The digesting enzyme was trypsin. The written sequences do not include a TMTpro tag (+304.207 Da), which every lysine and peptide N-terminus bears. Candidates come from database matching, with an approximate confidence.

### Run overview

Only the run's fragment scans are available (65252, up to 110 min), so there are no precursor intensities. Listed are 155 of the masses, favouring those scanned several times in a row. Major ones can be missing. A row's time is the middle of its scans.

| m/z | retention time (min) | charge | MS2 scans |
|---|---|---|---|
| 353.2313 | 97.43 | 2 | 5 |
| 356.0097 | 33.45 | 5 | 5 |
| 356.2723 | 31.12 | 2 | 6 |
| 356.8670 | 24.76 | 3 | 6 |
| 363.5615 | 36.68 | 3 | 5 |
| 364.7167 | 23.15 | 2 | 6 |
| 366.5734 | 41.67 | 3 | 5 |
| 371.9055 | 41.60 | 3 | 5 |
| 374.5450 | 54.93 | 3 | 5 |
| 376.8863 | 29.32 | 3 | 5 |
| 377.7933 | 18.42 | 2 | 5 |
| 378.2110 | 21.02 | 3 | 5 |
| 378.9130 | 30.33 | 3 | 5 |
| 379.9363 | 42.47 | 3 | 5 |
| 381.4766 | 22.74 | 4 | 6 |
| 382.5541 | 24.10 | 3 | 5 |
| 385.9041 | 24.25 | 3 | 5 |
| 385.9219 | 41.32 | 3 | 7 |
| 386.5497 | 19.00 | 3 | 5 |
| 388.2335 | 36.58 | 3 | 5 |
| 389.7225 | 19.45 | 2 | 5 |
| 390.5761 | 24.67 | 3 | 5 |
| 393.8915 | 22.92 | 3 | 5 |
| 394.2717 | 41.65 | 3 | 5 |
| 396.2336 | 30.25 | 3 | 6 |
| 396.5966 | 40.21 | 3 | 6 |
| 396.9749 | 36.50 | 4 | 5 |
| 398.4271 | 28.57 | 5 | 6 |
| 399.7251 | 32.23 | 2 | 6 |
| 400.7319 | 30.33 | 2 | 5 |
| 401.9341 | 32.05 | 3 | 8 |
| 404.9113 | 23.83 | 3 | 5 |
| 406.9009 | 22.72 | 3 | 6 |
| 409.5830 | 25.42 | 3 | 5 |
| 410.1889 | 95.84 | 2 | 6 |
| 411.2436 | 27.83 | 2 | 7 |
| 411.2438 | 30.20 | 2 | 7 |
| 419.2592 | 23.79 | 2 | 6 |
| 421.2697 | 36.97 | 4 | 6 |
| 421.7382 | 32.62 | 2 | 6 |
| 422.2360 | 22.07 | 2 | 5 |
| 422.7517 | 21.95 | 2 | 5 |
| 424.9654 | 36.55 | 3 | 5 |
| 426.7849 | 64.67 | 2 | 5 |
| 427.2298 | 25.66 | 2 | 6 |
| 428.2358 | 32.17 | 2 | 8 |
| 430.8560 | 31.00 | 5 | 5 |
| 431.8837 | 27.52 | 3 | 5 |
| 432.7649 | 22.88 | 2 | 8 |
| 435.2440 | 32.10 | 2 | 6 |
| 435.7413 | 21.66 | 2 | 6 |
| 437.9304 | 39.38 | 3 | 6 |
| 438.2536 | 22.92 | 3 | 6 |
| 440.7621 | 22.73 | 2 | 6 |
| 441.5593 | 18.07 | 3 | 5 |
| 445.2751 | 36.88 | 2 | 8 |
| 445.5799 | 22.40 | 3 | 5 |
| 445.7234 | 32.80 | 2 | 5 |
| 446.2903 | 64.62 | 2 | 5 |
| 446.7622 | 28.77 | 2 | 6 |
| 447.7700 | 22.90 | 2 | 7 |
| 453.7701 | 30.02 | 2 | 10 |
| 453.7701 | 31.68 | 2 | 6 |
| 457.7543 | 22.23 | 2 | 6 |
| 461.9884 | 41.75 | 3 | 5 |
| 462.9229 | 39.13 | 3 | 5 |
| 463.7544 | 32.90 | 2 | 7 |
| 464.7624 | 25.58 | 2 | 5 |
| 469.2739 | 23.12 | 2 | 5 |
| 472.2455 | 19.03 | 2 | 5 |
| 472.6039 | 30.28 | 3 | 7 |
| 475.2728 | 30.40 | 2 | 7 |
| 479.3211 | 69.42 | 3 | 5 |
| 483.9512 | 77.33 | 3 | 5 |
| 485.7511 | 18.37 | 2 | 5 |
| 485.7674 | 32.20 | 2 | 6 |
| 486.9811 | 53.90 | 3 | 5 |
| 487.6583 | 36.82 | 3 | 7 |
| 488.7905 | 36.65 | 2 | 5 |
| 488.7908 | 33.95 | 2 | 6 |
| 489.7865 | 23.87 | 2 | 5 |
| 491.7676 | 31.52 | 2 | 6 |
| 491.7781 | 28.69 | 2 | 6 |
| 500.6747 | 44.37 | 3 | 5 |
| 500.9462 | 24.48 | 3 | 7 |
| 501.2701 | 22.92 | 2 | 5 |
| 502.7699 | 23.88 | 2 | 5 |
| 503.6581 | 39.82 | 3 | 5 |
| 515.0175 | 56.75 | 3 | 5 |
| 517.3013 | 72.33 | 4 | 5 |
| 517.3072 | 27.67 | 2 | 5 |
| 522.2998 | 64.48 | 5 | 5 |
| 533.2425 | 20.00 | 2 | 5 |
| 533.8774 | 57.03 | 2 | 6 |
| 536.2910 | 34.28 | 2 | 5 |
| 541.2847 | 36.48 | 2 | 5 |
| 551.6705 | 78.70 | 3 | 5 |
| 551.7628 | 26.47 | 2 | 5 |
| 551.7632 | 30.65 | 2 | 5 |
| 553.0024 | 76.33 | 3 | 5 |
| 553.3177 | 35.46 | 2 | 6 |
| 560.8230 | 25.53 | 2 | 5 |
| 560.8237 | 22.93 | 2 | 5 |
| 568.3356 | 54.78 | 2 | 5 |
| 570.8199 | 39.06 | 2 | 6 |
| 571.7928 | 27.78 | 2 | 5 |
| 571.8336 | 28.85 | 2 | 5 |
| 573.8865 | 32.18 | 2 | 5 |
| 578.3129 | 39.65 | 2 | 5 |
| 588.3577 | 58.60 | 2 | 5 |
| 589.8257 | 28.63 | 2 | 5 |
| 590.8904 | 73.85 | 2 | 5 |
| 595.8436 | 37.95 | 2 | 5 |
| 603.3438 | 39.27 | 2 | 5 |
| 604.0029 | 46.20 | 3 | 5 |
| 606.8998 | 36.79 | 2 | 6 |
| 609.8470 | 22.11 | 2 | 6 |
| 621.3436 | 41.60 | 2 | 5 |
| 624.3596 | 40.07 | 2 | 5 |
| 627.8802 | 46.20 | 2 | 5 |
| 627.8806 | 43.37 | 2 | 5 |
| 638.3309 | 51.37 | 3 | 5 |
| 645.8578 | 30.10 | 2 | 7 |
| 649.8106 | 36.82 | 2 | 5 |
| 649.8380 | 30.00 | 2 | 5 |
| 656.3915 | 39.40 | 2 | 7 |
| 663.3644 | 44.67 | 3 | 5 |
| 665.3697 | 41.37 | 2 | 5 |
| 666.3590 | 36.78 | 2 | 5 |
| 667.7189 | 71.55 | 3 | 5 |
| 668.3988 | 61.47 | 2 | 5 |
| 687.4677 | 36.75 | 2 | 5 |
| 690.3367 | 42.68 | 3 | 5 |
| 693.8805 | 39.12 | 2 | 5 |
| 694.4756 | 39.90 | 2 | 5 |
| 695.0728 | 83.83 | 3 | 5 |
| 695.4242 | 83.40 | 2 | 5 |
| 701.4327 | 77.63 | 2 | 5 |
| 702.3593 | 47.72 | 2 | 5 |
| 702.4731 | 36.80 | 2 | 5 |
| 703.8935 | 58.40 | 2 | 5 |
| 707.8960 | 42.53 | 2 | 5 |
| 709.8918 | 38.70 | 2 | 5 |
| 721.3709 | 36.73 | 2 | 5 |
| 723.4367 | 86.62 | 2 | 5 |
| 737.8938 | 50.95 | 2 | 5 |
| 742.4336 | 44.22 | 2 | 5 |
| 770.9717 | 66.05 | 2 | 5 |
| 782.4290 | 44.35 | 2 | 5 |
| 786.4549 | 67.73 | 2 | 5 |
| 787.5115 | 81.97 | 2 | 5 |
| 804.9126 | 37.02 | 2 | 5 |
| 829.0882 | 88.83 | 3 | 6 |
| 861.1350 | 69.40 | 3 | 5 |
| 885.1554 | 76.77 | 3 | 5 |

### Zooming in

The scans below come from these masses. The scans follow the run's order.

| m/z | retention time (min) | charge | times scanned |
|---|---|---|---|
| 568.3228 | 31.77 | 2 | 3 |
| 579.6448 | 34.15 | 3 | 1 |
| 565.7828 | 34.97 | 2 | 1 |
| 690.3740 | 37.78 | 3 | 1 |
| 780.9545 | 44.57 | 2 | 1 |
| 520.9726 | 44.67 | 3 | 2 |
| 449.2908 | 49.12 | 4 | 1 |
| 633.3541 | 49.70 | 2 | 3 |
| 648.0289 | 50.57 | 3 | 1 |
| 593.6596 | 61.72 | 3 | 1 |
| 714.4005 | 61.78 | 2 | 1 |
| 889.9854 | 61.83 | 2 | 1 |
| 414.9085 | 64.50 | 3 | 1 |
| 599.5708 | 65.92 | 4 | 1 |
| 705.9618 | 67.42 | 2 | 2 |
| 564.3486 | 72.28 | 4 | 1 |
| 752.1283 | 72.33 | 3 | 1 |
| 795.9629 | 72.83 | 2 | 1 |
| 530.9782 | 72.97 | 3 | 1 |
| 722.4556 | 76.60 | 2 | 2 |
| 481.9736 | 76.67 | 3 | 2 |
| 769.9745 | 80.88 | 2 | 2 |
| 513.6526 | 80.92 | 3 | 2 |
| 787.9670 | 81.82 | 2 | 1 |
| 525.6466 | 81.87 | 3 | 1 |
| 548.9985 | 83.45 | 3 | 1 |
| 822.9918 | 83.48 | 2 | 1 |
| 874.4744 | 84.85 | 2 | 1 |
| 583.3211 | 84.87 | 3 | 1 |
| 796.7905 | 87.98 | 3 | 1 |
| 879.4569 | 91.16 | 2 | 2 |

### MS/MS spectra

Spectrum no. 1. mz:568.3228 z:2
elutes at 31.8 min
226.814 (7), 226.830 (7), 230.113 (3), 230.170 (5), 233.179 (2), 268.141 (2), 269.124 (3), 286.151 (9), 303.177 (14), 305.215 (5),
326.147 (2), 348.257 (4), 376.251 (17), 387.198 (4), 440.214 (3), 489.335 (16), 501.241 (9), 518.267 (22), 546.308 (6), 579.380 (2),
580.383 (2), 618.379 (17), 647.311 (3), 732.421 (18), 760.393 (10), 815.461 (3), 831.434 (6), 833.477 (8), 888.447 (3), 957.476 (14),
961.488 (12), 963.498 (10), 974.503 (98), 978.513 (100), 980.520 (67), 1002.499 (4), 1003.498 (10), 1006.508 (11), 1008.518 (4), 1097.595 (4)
Candidate: ALENTQR
Chance of being right: 99%
Labelled peaks: y2 = 303.177, y4 = 518.267, y5 = 647.311, y6 = 760.393, b1 = 376.251, b2 = 489.335, b3 = 618.379, b4 = 732.421, b5 = 833.477, y2-NH3 = 286.151, y3-NH3 = 387.198, y4-NH3 = 501.241, b5-H2O = 815.461, a1 = 348.257, whole tag = 305.215

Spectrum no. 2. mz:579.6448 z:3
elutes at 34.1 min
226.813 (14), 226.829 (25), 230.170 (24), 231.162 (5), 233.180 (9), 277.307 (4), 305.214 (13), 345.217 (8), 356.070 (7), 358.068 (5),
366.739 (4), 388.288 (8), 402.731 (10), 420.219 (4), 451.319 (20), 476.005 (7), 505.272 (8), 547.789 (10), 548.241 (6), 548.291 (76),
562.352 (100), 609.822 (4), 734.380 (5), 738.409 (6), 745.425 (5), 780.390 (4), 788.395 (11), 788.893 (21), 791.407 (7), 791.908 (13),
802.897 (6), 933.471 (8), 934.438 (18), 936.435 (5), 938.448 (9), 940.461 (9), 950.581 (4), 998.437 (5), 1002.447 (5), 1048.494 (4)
Candidate: RLDDAQTNVSGTR
Chance of being right: 90%
Labelled peaks: y4 = 420.219, y7 = 734.380, y9 = 933.471, y10 = 1048.494, b1²⁺ = 231.162, b3²⁺ = 345.217, b4²⁺ = 402.731, b8²⁺ = 609.822, whole tag = 305.214

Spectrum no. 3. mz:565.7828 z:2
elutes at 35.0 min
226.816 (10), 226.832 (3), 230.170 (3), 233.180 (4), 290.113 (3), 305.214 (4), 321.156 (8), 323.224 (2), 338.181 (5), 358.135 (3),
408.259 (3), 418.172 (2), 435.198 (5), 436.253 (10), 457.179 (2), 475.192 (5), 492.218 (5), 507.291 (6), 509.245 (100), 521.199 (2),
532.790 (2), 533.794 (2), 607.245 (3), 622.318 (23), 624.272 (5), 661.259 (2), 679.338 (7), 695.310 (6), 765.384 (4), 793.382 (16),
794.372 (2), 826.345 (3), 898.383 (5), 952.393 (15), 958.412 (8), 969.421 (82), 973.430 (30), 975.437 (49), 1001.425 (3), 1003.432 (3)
Candidate: MADGNYR
Chance of being right: 99%
Labelled peaks: y2 = 338.181, y4 = 509.245, y5 = 624.272, y6 = 695.310, b1 = 436.253, b2 = 507.291, b3 = 622.318, b4 = 679.338, b5 = 793.382, y2-NH3 = 321.156, y3-NH3 = 435.198, y4-NH3 = 492.218, y5-NH3 = 607.245, a1 = 408.259, a5 = 765.384, int. ADGN = 358.135, whole tag = 305.214

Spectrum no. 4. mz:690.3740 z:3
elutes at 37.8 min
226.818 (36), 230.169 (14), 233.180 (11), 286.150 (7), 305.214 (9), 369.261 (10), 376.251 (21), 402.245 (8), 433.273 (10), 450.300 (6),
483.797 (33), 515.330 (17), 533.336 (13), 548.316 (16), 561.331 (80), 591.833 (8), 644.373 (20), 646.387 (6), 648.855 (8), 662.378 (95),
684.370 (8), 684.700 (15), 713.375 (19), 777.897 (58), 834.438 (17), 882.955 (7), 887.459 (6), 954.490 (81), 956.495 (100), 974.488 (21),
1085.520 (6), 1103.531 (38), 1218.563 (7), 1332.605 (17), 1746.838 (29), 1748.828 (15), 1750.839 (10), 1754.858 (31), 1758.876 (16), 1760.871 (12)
Candidate: KNDESNEEIVQR
Chance of being right: 99%
Labelled peaks: y3 = 402.245, y4 = 515.330, y5 = 644.373, y7 = 887.459, y8 = 974.488, y9 = 1103.531, y10 = 1218.563, y11 = 1332.605, b1²⁺ = 369.261, b3²⁺ = 483.797, b4²⁺ = 548.316, b5²⁺ = 591.833, b6²⁺ = 648.855, b7²⁺ = 713.375, b8²⁺ = 777.897, b9²⁺ = 834.438, y2-NH3 = 286.150, y9-H2O = 1085.520, precursor-H2O³⁺ = 684.370, precursor-NH3³⁺ = 684.700, whole tag = 305.214

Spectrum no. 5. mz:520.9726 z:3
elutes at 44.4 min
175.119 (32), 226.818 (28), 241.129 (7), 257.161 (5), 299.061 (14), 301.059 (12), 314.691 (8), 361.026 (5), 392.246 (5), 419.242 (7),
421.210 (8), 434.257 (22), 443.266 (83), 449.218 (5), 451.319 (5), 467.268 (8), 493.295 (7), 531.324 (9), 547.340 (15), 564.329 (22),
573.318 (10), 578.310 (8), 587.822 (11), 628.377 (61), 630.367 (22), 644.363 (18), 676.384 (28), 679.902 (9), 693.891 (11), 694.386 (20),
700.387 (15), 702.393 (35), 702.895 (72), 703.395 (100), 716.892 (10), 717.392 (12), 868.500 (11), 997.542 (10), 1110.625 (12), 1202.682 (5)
Candidate: EIETRPGSIVR
Chance of being right: 99%
Labelled peaks: y1 = 175.119, y5 = 531.324, y6 = 628.377, y6²⁺ = 314.691, y8²⁺ = 443.266, y10²⁺ = 564.329, b1 = 434.257, b2 = 547.340, b3 = 676.384, b5²⁺ = 467.268, b8²⁺ = 587.822, b9²⁺ = 644.363, y2-NH3 = 257.161, y8-NH3 = 868.500, y9-NH3 = 997.542, y10-NH3 = 1110.625

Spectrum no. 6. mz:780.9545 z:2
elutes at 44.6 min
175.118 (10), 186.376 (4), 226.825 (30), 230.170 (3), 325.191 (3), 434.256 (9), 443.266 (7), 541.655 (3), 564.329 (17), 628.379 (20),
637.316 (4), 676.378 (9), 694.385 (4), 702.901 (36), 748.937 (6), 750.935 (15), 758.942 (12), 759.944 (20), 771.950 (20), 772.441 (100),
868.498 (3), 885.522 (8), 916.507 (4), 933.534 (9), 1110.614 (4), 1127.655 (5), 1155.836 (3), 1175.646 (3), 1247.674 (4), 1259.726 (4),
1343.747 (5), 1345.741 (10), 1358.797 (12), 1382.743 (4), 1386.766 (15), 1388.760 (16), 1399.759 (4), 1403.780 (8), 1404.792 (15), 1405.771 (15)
The same neutral mass as scan 5, at another charge and at about the same time. Shared peaks include scan 5's b1, b3, y1, y6, y8²⁺ and y10²⁺.
Candidate: EIETRPGSIVR
Chance of being right: 90%
Labelled peaks: y1 = 175.118, y6 = 628.379, y8 = 885.522, y8²⁺ = 443.266, y10 = 1127.655, y10²⁺ = 564.329, b1 = 434.256, b3 = 676.378, b5 = 933.534, b10 = 1386.766, y8-NH3 = 868.498, y10-NH3 = 1110.614, b5-NH3 = 916.507, a10 = 1358.797, precursor-H2O²⁺ = 771.950, precursor-NH3²⁺ = 772.441

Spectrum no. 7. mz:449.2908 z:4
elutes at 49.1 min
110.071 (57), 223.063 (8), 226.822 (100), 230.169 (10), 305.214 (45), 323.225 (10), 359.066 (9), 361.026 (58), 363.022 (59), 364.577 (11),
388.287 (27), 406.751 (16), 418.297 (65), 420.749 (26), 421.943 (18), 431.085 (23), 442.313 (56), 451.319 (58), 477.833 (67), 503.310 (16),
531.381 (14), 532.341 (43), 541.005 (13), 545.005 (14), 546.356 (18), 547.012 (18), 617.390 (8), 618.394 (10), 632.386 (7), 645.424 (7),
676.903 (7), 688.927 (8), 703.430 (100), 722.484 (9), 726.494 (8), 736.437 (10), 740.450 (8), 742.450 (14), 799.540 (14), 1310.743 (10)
Candidate: LLGDHAKK
Chance of being right: 95%
Labelled peaks: y1 = 451.319, y2²⁺ = 442.313, y3²⁺ = 477.833, y4³⁺ = 364.577, y6²⁺ = 632.386, y7²⁺ = 688.927, b1 = 418.297, b2 = 531.381, b4 = 703.430, b5²⁺ = 420.749, imm. H = 110.071, whole tag = 305.214

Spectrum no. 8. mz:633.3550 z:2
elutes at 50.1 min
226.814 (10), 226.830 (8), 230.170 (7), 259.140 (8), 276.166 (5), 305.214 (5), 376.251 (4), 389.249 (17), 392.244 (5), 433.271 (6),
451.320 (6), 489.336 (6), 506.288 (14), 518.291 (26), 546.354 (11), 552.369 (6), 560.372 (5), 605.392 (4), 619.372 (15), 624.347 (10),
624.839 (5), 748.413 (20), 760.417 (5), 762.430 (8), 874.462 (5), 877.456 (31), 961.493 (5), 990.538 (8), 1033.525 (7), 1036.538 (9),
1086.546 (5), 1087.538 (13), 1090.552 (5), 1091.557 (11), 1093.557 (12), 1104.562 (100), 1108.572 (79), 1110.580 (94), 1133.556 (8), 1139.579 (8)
Candidate: SNIEELTR
Chance of being right: 65%
Close rivals: SNLEELTR (confidence 35%)
Mass alone cannot separate the I and L versions.
Labelled peaks for the leading candidate: y2 = 276.166, y3 = 389.249, y4 = 518.291, y6 = 760.417, y7 = 874.462, b1 = 392.244, b2 = 506.288, b3 = 619.372, b4 = 748.413, b5 = 877.456, b6 = 990.538, y2-NH3 = 259.140, precursor-H2O²⁺ = 624.347, precursor-NH3²⁺ = 624.839, whole tag = 305.214

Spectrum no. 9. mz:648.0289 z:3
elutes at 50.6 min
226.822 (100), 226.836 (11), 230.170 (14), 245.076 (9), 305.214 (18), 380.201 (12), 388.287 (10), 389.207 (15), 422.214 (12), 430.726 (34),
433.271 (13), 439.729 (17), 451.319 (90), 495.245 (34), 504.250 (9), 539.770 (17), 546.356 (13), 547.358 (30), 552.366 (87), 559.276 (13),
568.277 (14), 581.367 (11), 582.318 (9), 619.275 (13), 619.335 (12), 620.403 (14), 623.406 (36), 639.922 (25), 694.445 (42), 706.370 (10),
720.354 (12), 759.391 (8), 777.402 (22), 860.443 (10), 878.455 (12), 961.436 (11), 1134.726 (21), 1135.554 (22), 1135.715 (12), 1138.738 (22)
Candidate: QAN[Deamidated]SATEAGLAATK
Chance of being right: 90%
Close rivals: Q[Deamidated]ANSATEAGLAATK (confidence 5%)
Positional isomers that this scan does not fully resolve.
Labelled peaks for the leading candidate: y1 = 451.319, y2 = 552.366, y3 = 623.406, y4 = 694.445, b1 = 433.271, b3 = 619.335, b4 = 706.370, b5 = 777.402, b6 = 878.455, b9 = 1135.554, b5-H2O = 759.391, b6-H2O = 860.443, whole tag = 305.214

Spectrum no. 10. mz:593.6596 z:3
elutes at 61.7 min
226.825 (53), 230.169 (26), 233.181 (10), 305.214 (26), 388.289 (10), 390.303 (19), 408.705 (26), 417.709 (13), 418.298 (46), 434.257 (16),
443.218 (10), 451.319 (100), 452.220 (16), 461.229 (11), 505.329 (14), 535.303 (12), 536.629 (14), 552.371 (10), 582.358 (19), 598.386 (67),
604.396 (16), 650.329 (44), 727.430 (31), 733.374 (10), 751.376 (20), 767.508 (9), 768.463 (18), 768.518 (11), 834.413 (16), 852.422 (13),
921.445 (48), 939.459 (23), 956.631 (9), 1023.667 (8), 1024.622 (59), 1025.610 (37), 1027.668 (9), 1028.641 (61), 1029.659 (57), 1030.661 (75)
Candidate: ETDTTSLEFK
Chance of being right: 99%
Labelled peaks: y1 = 451.319, y2 = 598.386, y3 = 727.430, b1 = 434.257, b2 = 535.303, b3 = 650.329, b4 = 751.376, b5 = 852.422, b6 = 939.459, b4-H2O = 733.374, b5-H2O = 834.413, b6-H2O = 921.445, whole tag = 305.214

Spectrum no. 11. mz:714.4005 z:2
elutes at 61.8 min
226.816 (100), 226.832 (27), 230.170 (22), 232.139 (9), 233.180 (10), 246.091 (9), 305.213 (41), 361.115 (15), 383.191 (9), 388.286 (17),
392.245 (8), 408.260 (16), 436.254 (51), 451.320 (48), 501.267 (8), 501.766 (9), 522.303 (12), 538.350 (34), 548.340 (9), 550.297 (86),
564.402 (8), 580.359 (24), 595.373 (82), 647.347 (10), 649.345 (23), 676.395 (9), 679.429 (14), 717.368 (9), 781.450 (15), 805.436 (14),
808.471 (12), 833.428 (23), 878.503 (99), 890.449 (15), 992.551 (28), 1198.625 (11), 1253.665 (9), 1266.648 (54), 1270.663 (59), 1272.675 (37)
Candidate: MNPWGSK
Chance of being right: 99%
Labelled peaks: y1 = 451.320, y2 = 538.350, y3 = 595.373, y4 = 781.450, y5 = 878.503, y6 = 992.551, b1 = 436.254, b2 = 550.297, b3 = 647.347, b4 = 833.428, b5 = 890.449, a1 = 408.260, a2 = 522.303, a4 = 805.436, whole tag = 305.213

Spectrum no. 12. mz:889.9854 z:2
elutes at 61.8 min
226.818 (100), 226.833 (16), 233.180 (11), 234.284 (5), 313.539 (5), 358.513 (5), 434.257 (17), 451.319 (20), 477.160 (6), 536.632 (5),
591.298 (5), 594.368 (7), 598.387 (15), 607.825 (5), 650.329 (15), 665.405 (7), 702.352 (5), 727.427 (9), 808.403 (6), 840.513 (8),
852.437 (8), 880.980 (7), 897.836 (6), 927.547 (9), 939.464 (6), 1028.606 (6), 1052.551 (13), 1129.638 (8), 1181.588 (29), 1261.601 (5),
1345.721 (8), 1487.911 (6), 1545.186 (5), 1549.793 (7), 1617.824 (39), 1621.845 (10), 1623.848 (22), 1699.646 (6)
The same neutral mass as scan 10, in a different charge state and at about the same time. Shared peaks include scan 10's b1, b3, b5, b6, y1, y2 and y3.
Candidate: ETDTTSLEFK
Chance of being right: 99%
Labelled peaks: y1 = 451.319, y2 = 598.387, y3 = 727.427, y4 = 840.513, y5 = 927.547, y6 = 1028.606, y7 = 1129.638, y9 = 1345.721, b1 = 434.257, b3 = 650.329, b5 = 852.437, b6 = 939.464, b7 = 1052.551, b8 = 1181.588, precursor-H2O²⁺ = 880.980

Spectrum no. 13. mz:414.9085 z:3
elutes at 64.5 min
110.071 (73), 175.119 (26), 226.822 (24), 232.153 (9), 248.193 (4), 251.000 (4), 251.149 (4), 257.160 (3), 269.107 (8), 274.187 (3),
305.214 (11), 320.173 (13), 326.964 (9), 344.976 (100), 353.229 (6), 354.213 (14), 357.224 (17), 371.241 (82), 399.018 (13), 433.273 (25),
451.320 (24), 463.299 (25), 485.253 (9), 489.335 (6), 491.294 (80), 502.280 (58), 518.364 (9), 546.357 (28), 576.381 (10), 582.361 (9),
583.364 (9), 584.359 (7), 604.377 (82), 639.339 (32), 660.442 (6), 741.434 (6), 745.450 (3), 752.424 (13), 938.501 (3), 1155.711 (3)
Candidate: WLHMPVR
Chance of being right: 99%
Labelled peaks: y1 = 175.119, y2 = 274.187, y3 = 371.241, y4 = 502.280, y5 = 639.339, y5²⁺ = 320.173, y6 = 752.424, b1 = 491.294, b2 = 604.377, b3 = 741.434, y2-NH3 = 257.160, y3-H2O = 353.229, y3-NH3 = 354.213, y4-NH3 = 485.253, a1 = 463.299, a2 = 576.381, int. LH = 251.149, int. HM = 269.107, imm. H = 110.071, whole tag = 305.214

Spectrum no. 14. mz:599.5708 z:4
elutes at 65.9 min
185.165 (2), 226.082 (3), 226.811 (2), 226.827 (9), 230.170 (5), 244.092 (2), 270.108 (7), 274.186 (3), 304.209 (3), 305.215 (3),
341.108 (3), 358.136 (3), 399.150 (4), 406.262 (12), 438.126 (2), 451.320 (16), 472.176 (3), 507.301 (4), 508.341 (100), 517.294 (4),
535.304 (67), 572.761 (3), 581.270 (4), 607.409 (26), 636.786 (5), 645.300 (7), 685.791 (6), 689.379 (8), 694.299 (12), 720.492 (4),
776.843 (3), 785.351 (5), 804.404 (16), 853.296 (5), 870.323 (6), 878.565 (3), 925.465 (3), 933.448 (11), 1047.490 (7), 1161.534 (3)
Candidate: TEPGDENNQDISALVGK
Chance of being right: 99%
Labelled peaks: y1 = 451.320, y2 = 508.341, y3 = 607.409, y3²⁺ = 304.209, y4 = 720.492, y6 = 878.565, b1 = 406.262, b2 = 535.304, b4 = 689.379, b5 = 804.404, b6 = 933.448, b7 = 1047.490, b8 = 1161.534, b2-H2O = 517.294, int. EN-H2O = 226.082, int. EN = 244.092, int. PGD = 270.108, int. ENN = 358.136, int. EPGD = 399.150, int. NNQD = 472.176, whole tag = 305.215

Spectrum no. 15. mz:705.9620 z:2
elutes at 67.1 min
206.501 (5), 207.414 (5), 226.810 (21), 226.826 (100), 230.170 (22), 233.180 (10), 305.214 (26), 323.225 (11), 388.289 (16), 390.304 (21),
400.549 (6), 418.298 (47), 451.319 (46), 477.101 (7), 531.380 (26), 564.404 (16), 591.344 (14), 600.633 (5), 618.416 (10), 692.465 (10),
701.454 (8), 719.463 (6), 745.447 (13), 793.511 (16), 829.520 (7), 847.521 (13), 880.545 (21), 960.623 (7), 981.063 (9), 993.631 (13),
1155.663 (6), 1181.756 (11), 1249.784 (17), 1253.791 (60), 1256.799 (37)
Candidate: LISTQLK
Chance of being right: 99%
Labelled peaks: y1 = 451.319, y2 = 564.404, y3 = 692.465, y4 = 793.511, y5 = 880.545, y6 = 993.631, b1 = 418.298, b2 = 531.380, b3 = 618.416, b4 = 719.463, b5 = 847.521, b4-H2O = 701.454, b5-H2O = 829.520, a1 = 390.304, whole tag = 305.214

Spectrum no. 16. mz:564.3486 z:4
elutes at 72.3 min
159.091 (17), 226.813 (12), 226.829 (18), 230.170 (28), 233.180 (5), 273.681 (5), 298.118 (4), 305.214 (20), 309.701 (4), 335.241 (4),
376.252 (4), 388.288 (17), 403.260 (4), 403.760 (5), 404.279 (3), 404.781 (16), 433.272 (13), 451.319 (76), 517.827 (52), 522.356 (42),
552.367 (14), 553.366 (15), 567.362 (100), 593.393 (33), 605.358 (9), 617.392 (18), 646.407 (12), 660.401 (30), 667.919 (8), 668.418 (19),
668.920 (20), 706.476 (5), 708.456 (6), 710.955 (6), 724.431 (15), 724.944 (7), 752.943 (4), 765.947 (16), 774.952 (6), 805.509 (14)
Candidate: AKPEVWQTLAAK
Chance of being right: 99%
Labelled peaks: y1 = 451.319, y2 = 522.356, y3 = 593.393, y4 = 706.476, b1 = 376.252, b2²⁺ = 404.781, b4²⁺ = 517.827, b5²⁺ = 567.362, b6²⁺ = 660.401, b7²⁺ = 724.431, b8²⁺ = 774.952, b8-H2O²⁺ = 765.947, imm. W = 159.091, whole tag = 305.214

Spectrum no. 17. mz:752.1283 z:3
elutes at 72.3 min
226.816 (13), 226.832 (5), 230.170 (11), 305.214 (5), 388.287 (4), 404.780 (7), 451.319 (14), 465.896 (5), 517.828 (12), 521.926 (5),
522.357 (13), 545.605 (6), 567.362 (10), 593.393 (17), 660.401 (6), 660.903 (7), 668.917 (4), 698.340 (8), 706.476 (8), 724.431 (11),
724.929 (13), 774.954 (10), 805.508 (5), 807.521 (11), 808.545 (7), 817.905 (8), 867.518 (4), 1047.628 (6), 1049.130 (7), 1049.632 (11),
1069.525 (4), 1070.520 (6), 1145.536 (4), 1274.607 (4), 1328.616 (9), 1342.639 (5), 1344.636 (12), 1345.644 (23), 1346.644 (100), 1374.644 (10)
Same neutral mass as scan 16, at another charge and at about the same time. Recurring here: scan 16's b5²⁺, b6²⁺, b7²⁺, b8²⁺, y1, y2, y3 and y4.
Candidate: AKPEVWQTLAAK
Chance of being right: 99%
Labelled peaks: y1 = 451.319, y2 = 522.357, y3 = 593.393, y4 = 706.476, y5 = 807.521, b2 = 808.545, b2²⁺ = 404.780, b4²⁺ = 517.828, b5²⁺ = 567.362, b6²⁺ = 660.401, b7²⁺ = 724.431, b8²⁺ = 774.954, whole tag = 305.214, b6²⁺ M+1 = 660.903, b7²⁺ M+1 = 724.929

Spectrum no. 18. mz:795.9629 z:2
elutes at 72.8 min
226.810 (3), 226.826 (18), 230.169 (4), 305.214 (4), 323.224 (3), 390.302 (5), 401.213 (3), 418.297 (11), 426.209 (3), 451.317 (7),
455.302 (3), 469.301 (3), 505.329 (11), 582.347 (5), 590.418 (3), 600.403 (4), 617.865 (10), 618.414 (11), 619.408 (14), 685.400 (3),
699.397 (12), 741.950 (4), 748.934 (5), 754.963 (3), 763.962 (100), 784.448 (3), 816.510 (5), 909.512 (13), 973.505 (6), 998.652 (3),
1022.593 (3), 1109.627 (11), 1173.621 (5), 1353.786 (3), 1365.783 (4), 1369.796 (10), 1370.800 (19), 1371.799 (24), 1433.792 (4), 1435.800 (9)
Candidate: ISLPTPIM[Oxidation]SGVR
Chance of being right: 90%
Labelled peaks: y9 = 973.505, y11 = 1173.621, b1 = 418.297, b2 = 505.329, b3 = 618.414, b5 = 816.510, y4-NH3 = 401.213, y9-CH4SO = 909.512, y10-CH4SO = 1022.593, y11-CH4SO = 1109.627, b3-H2O = 600.403, a1 = 390.302, a3 = 590.418, precursor-CH4SO²⁺ = 763.962, whole tag = 305.214

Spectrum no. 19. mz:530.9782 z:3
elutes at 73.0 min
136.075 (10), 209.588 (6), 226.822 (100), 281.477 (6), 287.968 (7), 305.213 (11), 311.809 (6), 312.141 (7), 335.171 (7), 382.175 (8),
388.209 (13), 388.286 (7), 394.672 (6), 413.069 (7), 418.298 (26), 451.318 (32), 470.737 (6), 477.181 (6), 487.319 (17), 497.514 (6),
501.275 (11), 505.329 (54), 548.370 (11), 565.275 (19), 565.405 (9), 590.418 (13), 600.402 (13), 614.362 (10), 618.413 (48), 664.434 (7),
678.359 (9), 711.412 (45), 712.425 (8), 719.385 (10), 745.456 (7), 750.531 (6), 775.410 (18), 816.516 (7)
Same neutral mass as scan 18, in a different charge state and at about the same time. Shared peaks include that scan's b1, b2, b3 and b5.
Candidate: ISLPTPIM[Oxidation]SGVR
Chance of being right: 99%
Labelled peaks: y5 = 565.275, y6 = 678.359, y7 = 775.410, y7²⁺ = 388.209, b1 = 418.298, b2 = 505.329, b3 = 618.413, b5 = 816.516, y5-CH4SO = 501.275, y6-CH4SO = 614.362, y7-CH4SO = 711.412, b2-H2O = 487.319, b3-H2O = 600.402, a3 = 590.418, whole tag = 305.213

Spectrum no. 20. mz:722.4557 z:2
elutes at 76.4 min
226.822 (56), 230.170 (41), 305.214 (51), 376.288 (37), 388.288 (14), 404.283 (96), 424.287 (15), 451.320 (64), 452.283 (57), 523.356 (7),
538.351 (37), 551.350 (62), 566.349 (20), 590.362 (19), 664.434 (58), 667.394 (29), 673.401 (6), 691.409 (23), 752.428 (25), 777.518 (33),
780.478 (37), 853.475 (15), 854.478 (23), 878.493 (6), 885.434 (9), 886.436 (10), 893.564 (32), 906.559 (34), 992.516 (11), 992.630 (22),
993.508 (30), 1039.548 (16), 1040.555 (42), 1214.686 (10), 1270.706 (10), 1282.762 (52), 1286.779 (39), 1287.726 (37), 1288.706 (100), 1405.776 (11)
Candidate: FVIIESK
Chance of being right: 99%
Labelled peaks: y1 = 451.320, y2 = 538.351, y3 = 667.394, y4 = 780.478, y5 = 893.564, y6 = 992.630, b1 = 452.283, b2 = 551.350, b3 = 664.434, b4 = 777.518, b5 = 906.559, a1 = 424.287, a2 = 523.356, whole tag = 305.214

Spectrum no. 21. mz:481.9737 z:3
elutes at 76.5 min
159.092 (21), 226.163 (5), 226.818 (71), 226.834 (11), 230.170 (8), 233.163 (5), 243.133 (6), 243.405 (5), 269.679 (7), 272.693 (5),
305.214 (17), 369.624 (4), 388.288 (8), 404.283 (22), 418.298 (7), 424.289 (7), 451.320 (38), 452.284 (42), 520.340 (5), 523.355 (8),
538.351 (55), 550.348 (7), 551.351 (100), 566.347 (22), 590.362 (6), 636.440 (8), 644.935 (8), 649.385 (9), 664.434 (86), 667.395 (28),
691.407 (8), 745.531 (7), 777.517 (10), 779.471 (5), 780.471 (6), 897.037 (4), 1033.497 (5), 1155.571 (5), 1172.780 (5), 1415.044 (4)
Same neutral mass as scan 20, at another charge and at about the same time. Shared peaks include that scan's b1, b2, b3, b4, y1, y2, y3 and y4.
Candidate: FVIIESK
Chance of being right: 99%
Labelled peaks: y1 = 451.320, y1²⁺ = 226.163, y2 = 538.351, y2²⁺ = 269.679, y3 = 667.395, y4 = 780.471, b1 = 452.284, b2 = 551.351, b3 = 664.434, b4 = 777.517, y2-H2O = 520.340, y3-H2O = 649.385, a1 = 424.289, a2 = 523.355, a3 = 636.440, int. IE = 243.133, whole tag = 305.214

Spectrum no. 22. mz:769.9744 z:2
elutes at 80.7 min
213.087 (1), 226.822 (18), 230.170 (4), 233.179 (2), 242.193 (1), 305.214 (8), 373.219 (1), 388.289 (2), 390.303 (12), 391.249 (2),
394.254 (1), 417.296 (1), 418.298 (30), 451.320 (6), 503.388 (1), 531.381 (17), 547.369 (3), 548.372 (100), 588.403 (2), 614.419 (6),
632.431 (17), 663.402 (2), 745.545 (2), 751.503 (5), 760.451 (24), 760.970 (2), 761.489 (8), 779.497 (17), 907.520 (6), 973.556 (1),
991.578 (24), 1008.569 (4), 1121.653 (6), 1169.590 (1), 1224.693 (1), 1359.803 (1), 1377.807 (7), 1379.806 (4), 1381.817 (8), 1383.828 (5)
Candidate: ILTFPDPK
Chance of being right: 99%
Labelled peaks: y1 = 451.320, y2 = 548.372, y3 = 663.402, y4 = 760.451, y5 = 907.520, y6 = 1008.569, y7 = 1121.653, b1 = 418.298, b2 = 531.381, b3 = 632.431, b4 = 779.497, b6 = 991.578, b3-H2O = 614.419, b4-H2O = 761.489, a1 = 390.303, a2 = 503.388, a4 = 751.503, precursor-H2O²⁺ = 760.970, int. PD = 213.087, whole tag = 305.214

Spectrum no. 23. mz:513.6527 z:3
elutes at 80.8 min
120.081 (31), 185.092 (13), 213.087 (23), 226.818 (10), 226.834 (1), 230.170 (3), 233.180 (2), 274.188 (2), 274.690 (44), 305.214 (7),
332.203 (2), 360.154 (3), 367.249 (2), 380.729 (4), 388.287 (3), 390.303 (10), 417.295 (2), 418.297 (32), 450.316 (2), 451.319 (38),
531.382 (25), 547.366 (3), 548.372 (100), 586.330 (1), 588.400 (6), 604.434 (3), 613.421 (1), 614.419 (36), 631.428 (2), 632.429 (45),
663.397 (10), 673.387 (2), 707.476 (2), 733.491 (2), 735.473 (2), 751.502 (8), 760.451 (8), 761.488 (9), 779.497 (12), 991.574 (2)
The same neutral mass as scan 22, in a different charge state and at about the same time. Shared peaks include that scan's b2, b3, b4, b6, y1, y2, y3 and y4.
Candidate: ILTFPDPK
Chance of being right: 99%
Labelled peaks: y1 = 451.319, y2 = 548.372, y2²⁺ = 274.690, y3 = 663.397, y3²⁺ = 332.203, y4 = 760.451, y4²⁺ = 380.729, b1 = 418.297, b2 = 531.382, b3 = 632.429, b4 = 779.497, b6 = 991.574, b3-H2O = 614.419, b4-H2O = 761.488, a1 = 390.303, a3 = 604.434, a4 = 751.502, int. PD-CO = 185.092, int. PD = 213.087, int. FPD = 360.154, imm. F = 120.081, whole tag = 305.214

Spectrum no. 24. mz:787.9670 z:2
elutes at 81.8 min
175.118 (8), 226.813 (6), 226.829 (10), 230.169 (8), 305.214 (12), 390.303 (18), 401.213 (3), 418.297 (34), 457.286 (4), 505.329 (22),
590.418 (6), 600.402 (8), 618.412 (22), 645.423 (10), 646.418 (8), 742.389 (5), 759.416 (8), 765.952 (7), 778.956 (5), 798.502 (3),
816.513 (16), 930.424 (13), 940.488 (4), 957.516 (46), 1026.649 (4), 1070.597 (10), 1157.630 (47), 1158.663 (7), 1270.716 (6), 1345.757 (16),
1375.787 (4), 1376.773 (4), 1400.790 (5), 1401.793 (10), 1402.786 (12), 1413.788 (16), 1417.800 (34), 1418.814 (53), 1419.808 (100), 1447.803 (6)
Against scan 18, the neutral mass is about 15.99 Da lighter. Shared peaks include scan 18's b1, b2, b3 and b5. Moved by the same mass: scan 18's y9 to 957.516, y11 to 1157.630.
Candidate: ISLPTPIMSGVR
Chance of being right: 99%
Labelled peaks: y1 = 175.118, y7 = 759.416, y9 = 957.516, y10 = 1070.597, y11 = 1157.630, b1 = 418.297, b2 = 505.329, b3 = 618.412, b5 = 816.513, b7 = 1026.649, y4-NH3 = 401.213, y7-NH3 = 742.389, y9-NH3 = 940.488, b3-H2O = 600.402, b5-H2O = 798.502, a1 = 390.303, a3 = 590.418, precursor-H2O²⁺ = 778.956, whole tag = 305.214

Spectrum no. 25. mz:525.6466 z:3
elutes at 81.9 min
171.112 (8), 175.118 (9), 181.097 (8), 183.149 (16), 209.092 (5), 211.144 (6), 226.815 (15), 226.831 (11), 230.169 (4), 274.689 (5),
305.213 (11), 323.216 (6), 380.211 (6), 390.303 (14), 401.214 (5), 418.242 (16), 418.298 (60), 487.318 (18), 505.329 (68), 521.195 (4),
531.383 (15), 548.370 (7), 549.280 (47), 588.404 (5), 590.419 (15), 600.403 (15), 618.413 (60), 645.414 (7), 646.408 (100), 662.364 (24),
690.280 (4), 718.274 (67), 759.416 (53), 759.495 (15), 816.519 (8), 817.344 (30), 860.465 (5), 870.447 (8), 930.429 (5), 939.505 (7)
Same neutral mass as scan 24, at another charge and at about the same time. Recurring here: scan 24's b1, b2, b3, b5, y1 and y7.
Candidate: ISLPTPIMSGVR
Chance of being right: 99%
Labelled peaks: y1 = 175.118, y4 = 418.242, y5 = 549.280, y6 = 662.364, y7 = 759.416, y7²⁺ = 380.211, y8 = 860.465, b1 = 418.298, b2 = 505.329, b3 = 618.413, b5 = 816.519, y4-NH3 = 401.214, y9-H2O = 939.505, b2-H2O = 487.318, b3-H2O = 600.403, a1 = 390.303, a3 = 590.419, int. LP-CO = 183.149, int. LP = 211.144, whole tag = 305.213

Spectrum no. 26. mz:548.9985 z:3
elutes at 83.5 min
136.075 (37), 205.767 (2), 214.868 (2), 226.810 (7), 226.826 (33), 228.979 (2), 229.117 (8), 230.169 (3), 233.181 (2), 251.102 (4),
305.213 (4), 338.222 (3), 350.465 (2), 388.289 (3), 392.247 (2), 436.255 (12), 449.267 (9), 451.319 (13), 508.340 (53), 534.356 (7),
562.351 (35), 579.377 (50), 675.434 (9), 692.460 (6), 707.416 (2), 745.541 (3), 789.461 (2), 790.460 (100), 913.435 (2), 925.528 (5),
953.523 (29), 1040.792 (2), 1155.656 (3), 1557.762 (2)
Candidate: SGILDYIAGK
Chance of being right: 99%
Labelled peaks: y1 = 451.319, y2 = 508.340, y3 = 579.377, y4 = 692.460, b1 = 392.247, b2 = 449.267, b3 = 562.351, b4 = 675.434, b5 = 790.460, b6 = 953.523, y4-NH3²⁺ = 338.222, a3 = 534.356, a6 = 925.528, int. LD = 229.117, imm. Y = 136.075, whole tag = 305.213

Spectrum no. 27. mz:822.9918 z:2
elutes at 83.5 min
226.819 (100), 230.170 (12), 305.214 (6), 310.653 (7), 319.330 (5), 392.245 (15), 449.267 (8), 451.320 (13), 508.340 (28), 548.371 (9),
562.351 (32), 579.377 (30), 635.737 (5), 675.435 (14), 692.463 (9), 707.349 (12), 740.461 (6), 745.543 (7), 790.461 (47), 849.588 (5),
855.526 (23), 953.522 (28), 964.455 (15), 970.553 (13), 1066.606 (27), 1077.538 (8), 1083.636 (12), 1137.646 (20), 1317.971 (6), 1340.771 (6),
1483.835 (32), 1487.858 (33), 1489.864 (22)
Same neutral mass as scan 26, at another charge and at about the same time. Recurring here: that scan's b3, b4, b5, b6, y1, y2, y3 and y4.
Candidate: SGILDYIAGK
Chance of being right: 99%
Labelled peaks: y1 = 451.320, y2 = 508.340, y3 = 579.377, y4 = 692.463, y5 = 855.526, y6 = 970.553, y7 = 1083.636, b1 = 392.245, b2 = 449.267, b3 = 562.351, b4 = 675.435, b5 = 790.461, b6 = 953.522, b7 = 1066.606, b8 = 1137.646, whole tag = 305.214

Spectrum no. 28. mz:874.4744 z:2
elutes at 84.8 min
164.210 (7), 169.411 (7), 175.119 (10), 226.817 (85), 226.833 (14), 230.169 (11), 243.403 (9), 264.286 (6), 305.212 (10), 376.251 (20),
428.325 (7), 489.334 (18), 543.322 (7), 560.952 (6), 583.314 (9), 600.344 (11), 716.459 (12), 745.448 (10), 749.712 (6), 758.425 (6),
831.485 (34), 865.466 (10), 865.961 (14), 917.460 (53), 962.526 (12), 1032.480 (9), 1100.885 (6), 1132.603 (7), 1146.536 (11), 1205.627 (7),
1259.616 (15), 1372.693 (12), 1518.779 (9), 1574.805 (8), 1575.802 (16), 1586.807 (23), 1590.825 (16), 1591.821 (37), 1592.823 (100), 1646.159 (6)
Candidate: ALLNDMWGPGLTR
Chance of being right: 99%
Labelled peaks: y1 = 175.119, y5 = 543.322, y6 = 600.344, y8 = 917.460, y9 = 1032.480, y10 = 1146.536, y11 = 1259.616, y12 = 1372.693, b1 = 376.251, b2 = 489.334, b4 = 716.459, b5 = 831.485, b6 = 962.526, b8 = 1205.627, y6-NH3 = 583.314, precursor-H2O²⁺ = 865.466, precursor-NH3²⁺ = 865.961, whole tag = 305.212

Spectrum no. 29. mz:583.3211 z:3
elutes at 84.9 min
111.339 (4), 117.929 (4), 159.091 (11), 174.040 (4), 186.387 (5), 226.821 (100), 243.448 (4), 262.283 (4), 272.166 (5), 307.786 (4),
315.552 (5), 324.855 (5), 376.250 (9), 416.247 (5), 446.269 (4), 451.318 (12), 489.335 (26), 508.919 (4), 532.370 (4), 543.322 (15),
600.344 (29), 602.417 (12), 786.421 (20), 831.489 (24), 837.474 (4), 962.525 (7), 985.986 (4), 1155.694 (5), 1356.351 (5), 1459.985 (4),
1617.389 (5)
Same neutral mass as scan 28, at another charge and at about the same time. Recurring here: that scan's b1, b2, b5, b6, y5 and y6.
Candidate: ALLNDMWGPGLTR
Chance of being right: 99%
Labelled peaks: y4 = 446.269, y5 = 543.322, y5²⁺ = 272.166, y6 = 600.344, y7 = 786.421, b1 = 376.250, b2 = 489.335, b3 = 602.417, b5 = 831.489, b6 = 962.525, imm. W = 159.091

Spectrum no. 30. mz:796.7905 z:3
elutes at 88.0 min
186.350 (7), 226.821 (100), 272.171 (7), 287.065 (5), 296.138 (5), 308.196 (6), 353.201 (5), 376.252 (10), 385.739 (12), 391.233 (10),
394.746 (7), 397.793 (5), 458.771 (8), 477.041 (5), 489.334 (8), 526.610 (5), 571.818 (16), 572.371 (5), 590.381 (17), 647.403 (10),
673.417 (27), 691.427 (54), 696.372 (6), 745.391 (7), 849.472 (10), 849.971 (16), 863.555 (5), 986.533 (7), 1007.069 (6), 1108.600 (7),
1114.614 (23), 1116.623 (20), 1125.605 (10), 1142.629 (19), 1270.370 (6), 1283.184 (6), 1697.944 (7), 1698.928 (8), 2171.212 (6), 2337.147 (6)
Candidate: ALTTPPLTFPEFEVLRPR
Chance of being right: 90%
Labelled peaks: y2 = 272.171, y7²⁺ = 458.771, y9 = 1142.629, y9²⁺ = 571.818, y14 = 1697.944, y14²⁺ = 849.472, y17²⁺ = 1007.069, b1 = 376.252, b2 = 489.334, b3 = 590.381, b4 = 691.427, y9-NH3 = 1125.605, b3-H2O = 572.371, b4-H2O = 673.417, int. PPL = 308.196, y14²⁺ M+1 = 849.971

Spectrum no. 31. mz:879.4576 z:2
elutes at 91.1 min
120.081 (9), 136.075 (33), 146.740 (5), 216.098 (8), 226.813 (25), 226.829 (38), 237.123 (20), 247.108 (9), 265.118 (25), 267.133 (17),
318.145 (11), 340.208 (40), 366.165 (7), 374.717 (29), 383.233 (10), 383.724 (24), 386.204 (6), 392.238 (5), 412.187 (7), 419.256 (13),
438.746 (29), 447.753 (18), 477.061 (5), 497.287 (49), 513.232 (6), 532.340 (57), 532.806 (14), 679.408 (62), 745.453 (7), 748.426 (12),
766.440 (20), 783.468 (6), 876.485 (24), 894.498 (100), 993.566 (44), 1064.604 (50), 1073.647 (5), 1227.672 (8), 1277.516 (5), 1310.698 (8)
Candidate: NLFSQVAYTYTF
Chance of being right: 99%
Labelled peaks: y2 = 267.133, b1 = 419.256, b2 = 532.340, b3 = 679.408, b4 = 766.440, b5 = 894.498, b6 = 993.566, b7 = 1064.604, b8 = 1227.672, y3-H2O = 412.187, y4-H2O = 513.232, b4-H2O = 748.426, b5-H2O = 876.485, b9-H2O = 1310.698, int. SQ = 216.098, int. YT-CO = 237.123, int. YT-H2O = 247.108, int. YT = 265.118, int. TYT = 366.165, int. SQVA = 386.204, imm. F = 120.081, imm. Y = 136.075

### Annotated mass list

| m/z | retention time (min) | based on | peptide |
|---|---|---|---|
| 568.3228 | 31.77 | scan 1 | ALENTQR |
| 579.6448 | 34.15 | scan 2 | RLDDAQTNVSGTR |
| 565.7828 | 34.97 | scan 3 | MADGNYR |
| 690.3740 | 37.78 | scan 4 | KNDESNEEIVQR |
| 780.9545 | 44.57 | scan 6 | EIETRPGSIVR |
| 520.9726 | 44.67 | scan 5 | EIETRPGSIVR |
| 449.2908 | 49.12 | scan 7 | LLGDHAKK |
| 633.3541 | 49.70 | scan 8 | SNIEELTR (I or L uncertain) |
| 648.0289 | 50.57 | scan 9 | QAN[Deamidated]SATEAGLAATK (site uncertain) |
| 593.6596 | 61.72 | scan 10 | ETDTTSLEFK |
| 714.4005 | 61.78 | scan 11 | MNPWGSK |
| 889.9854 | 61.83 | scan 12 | ETDTTSLEFK |
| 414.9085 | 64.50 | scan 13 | WLHMPVR |
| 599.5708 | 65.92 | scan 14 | TEPGDENNQDISALVGK |
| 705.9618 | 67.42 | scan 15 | LISTQLK |
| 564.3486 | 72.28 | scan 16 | AKPEVWQTLAAK |
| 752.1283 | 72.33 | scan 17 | AKPEVWQTLAAK |
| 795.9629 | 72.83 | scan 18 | ISLPTPIM[Oxidation]SGVR |
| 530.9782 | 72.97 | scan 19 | ISLPTPIM[Oxidation]SGVR |
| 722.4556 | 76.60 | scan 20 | FVIIESK |
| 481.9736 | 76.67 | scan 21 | FVIIESK |
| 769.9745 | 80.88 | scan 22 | ILTFPDPK |
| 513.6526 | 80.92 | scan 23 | ILTFPDPK |
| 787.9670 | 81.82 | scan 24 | ISLPTPIMSGVR |
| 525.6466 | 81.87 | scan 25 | ISLPTPIMSGVR |
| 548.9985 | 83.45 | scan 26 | SGILDYIAGK |
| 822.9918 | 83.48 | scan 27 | SGILDYIAGK |
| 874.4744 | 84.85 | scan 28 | ALLNDMWGPGLTR |
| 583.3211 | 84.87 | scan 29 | ALLNDMWGPGLTR |
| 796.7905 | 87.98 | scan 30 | ALTTPPLTFPEFEVLRPR |
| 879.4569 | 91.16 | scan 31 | NLFSQVAYTYTF |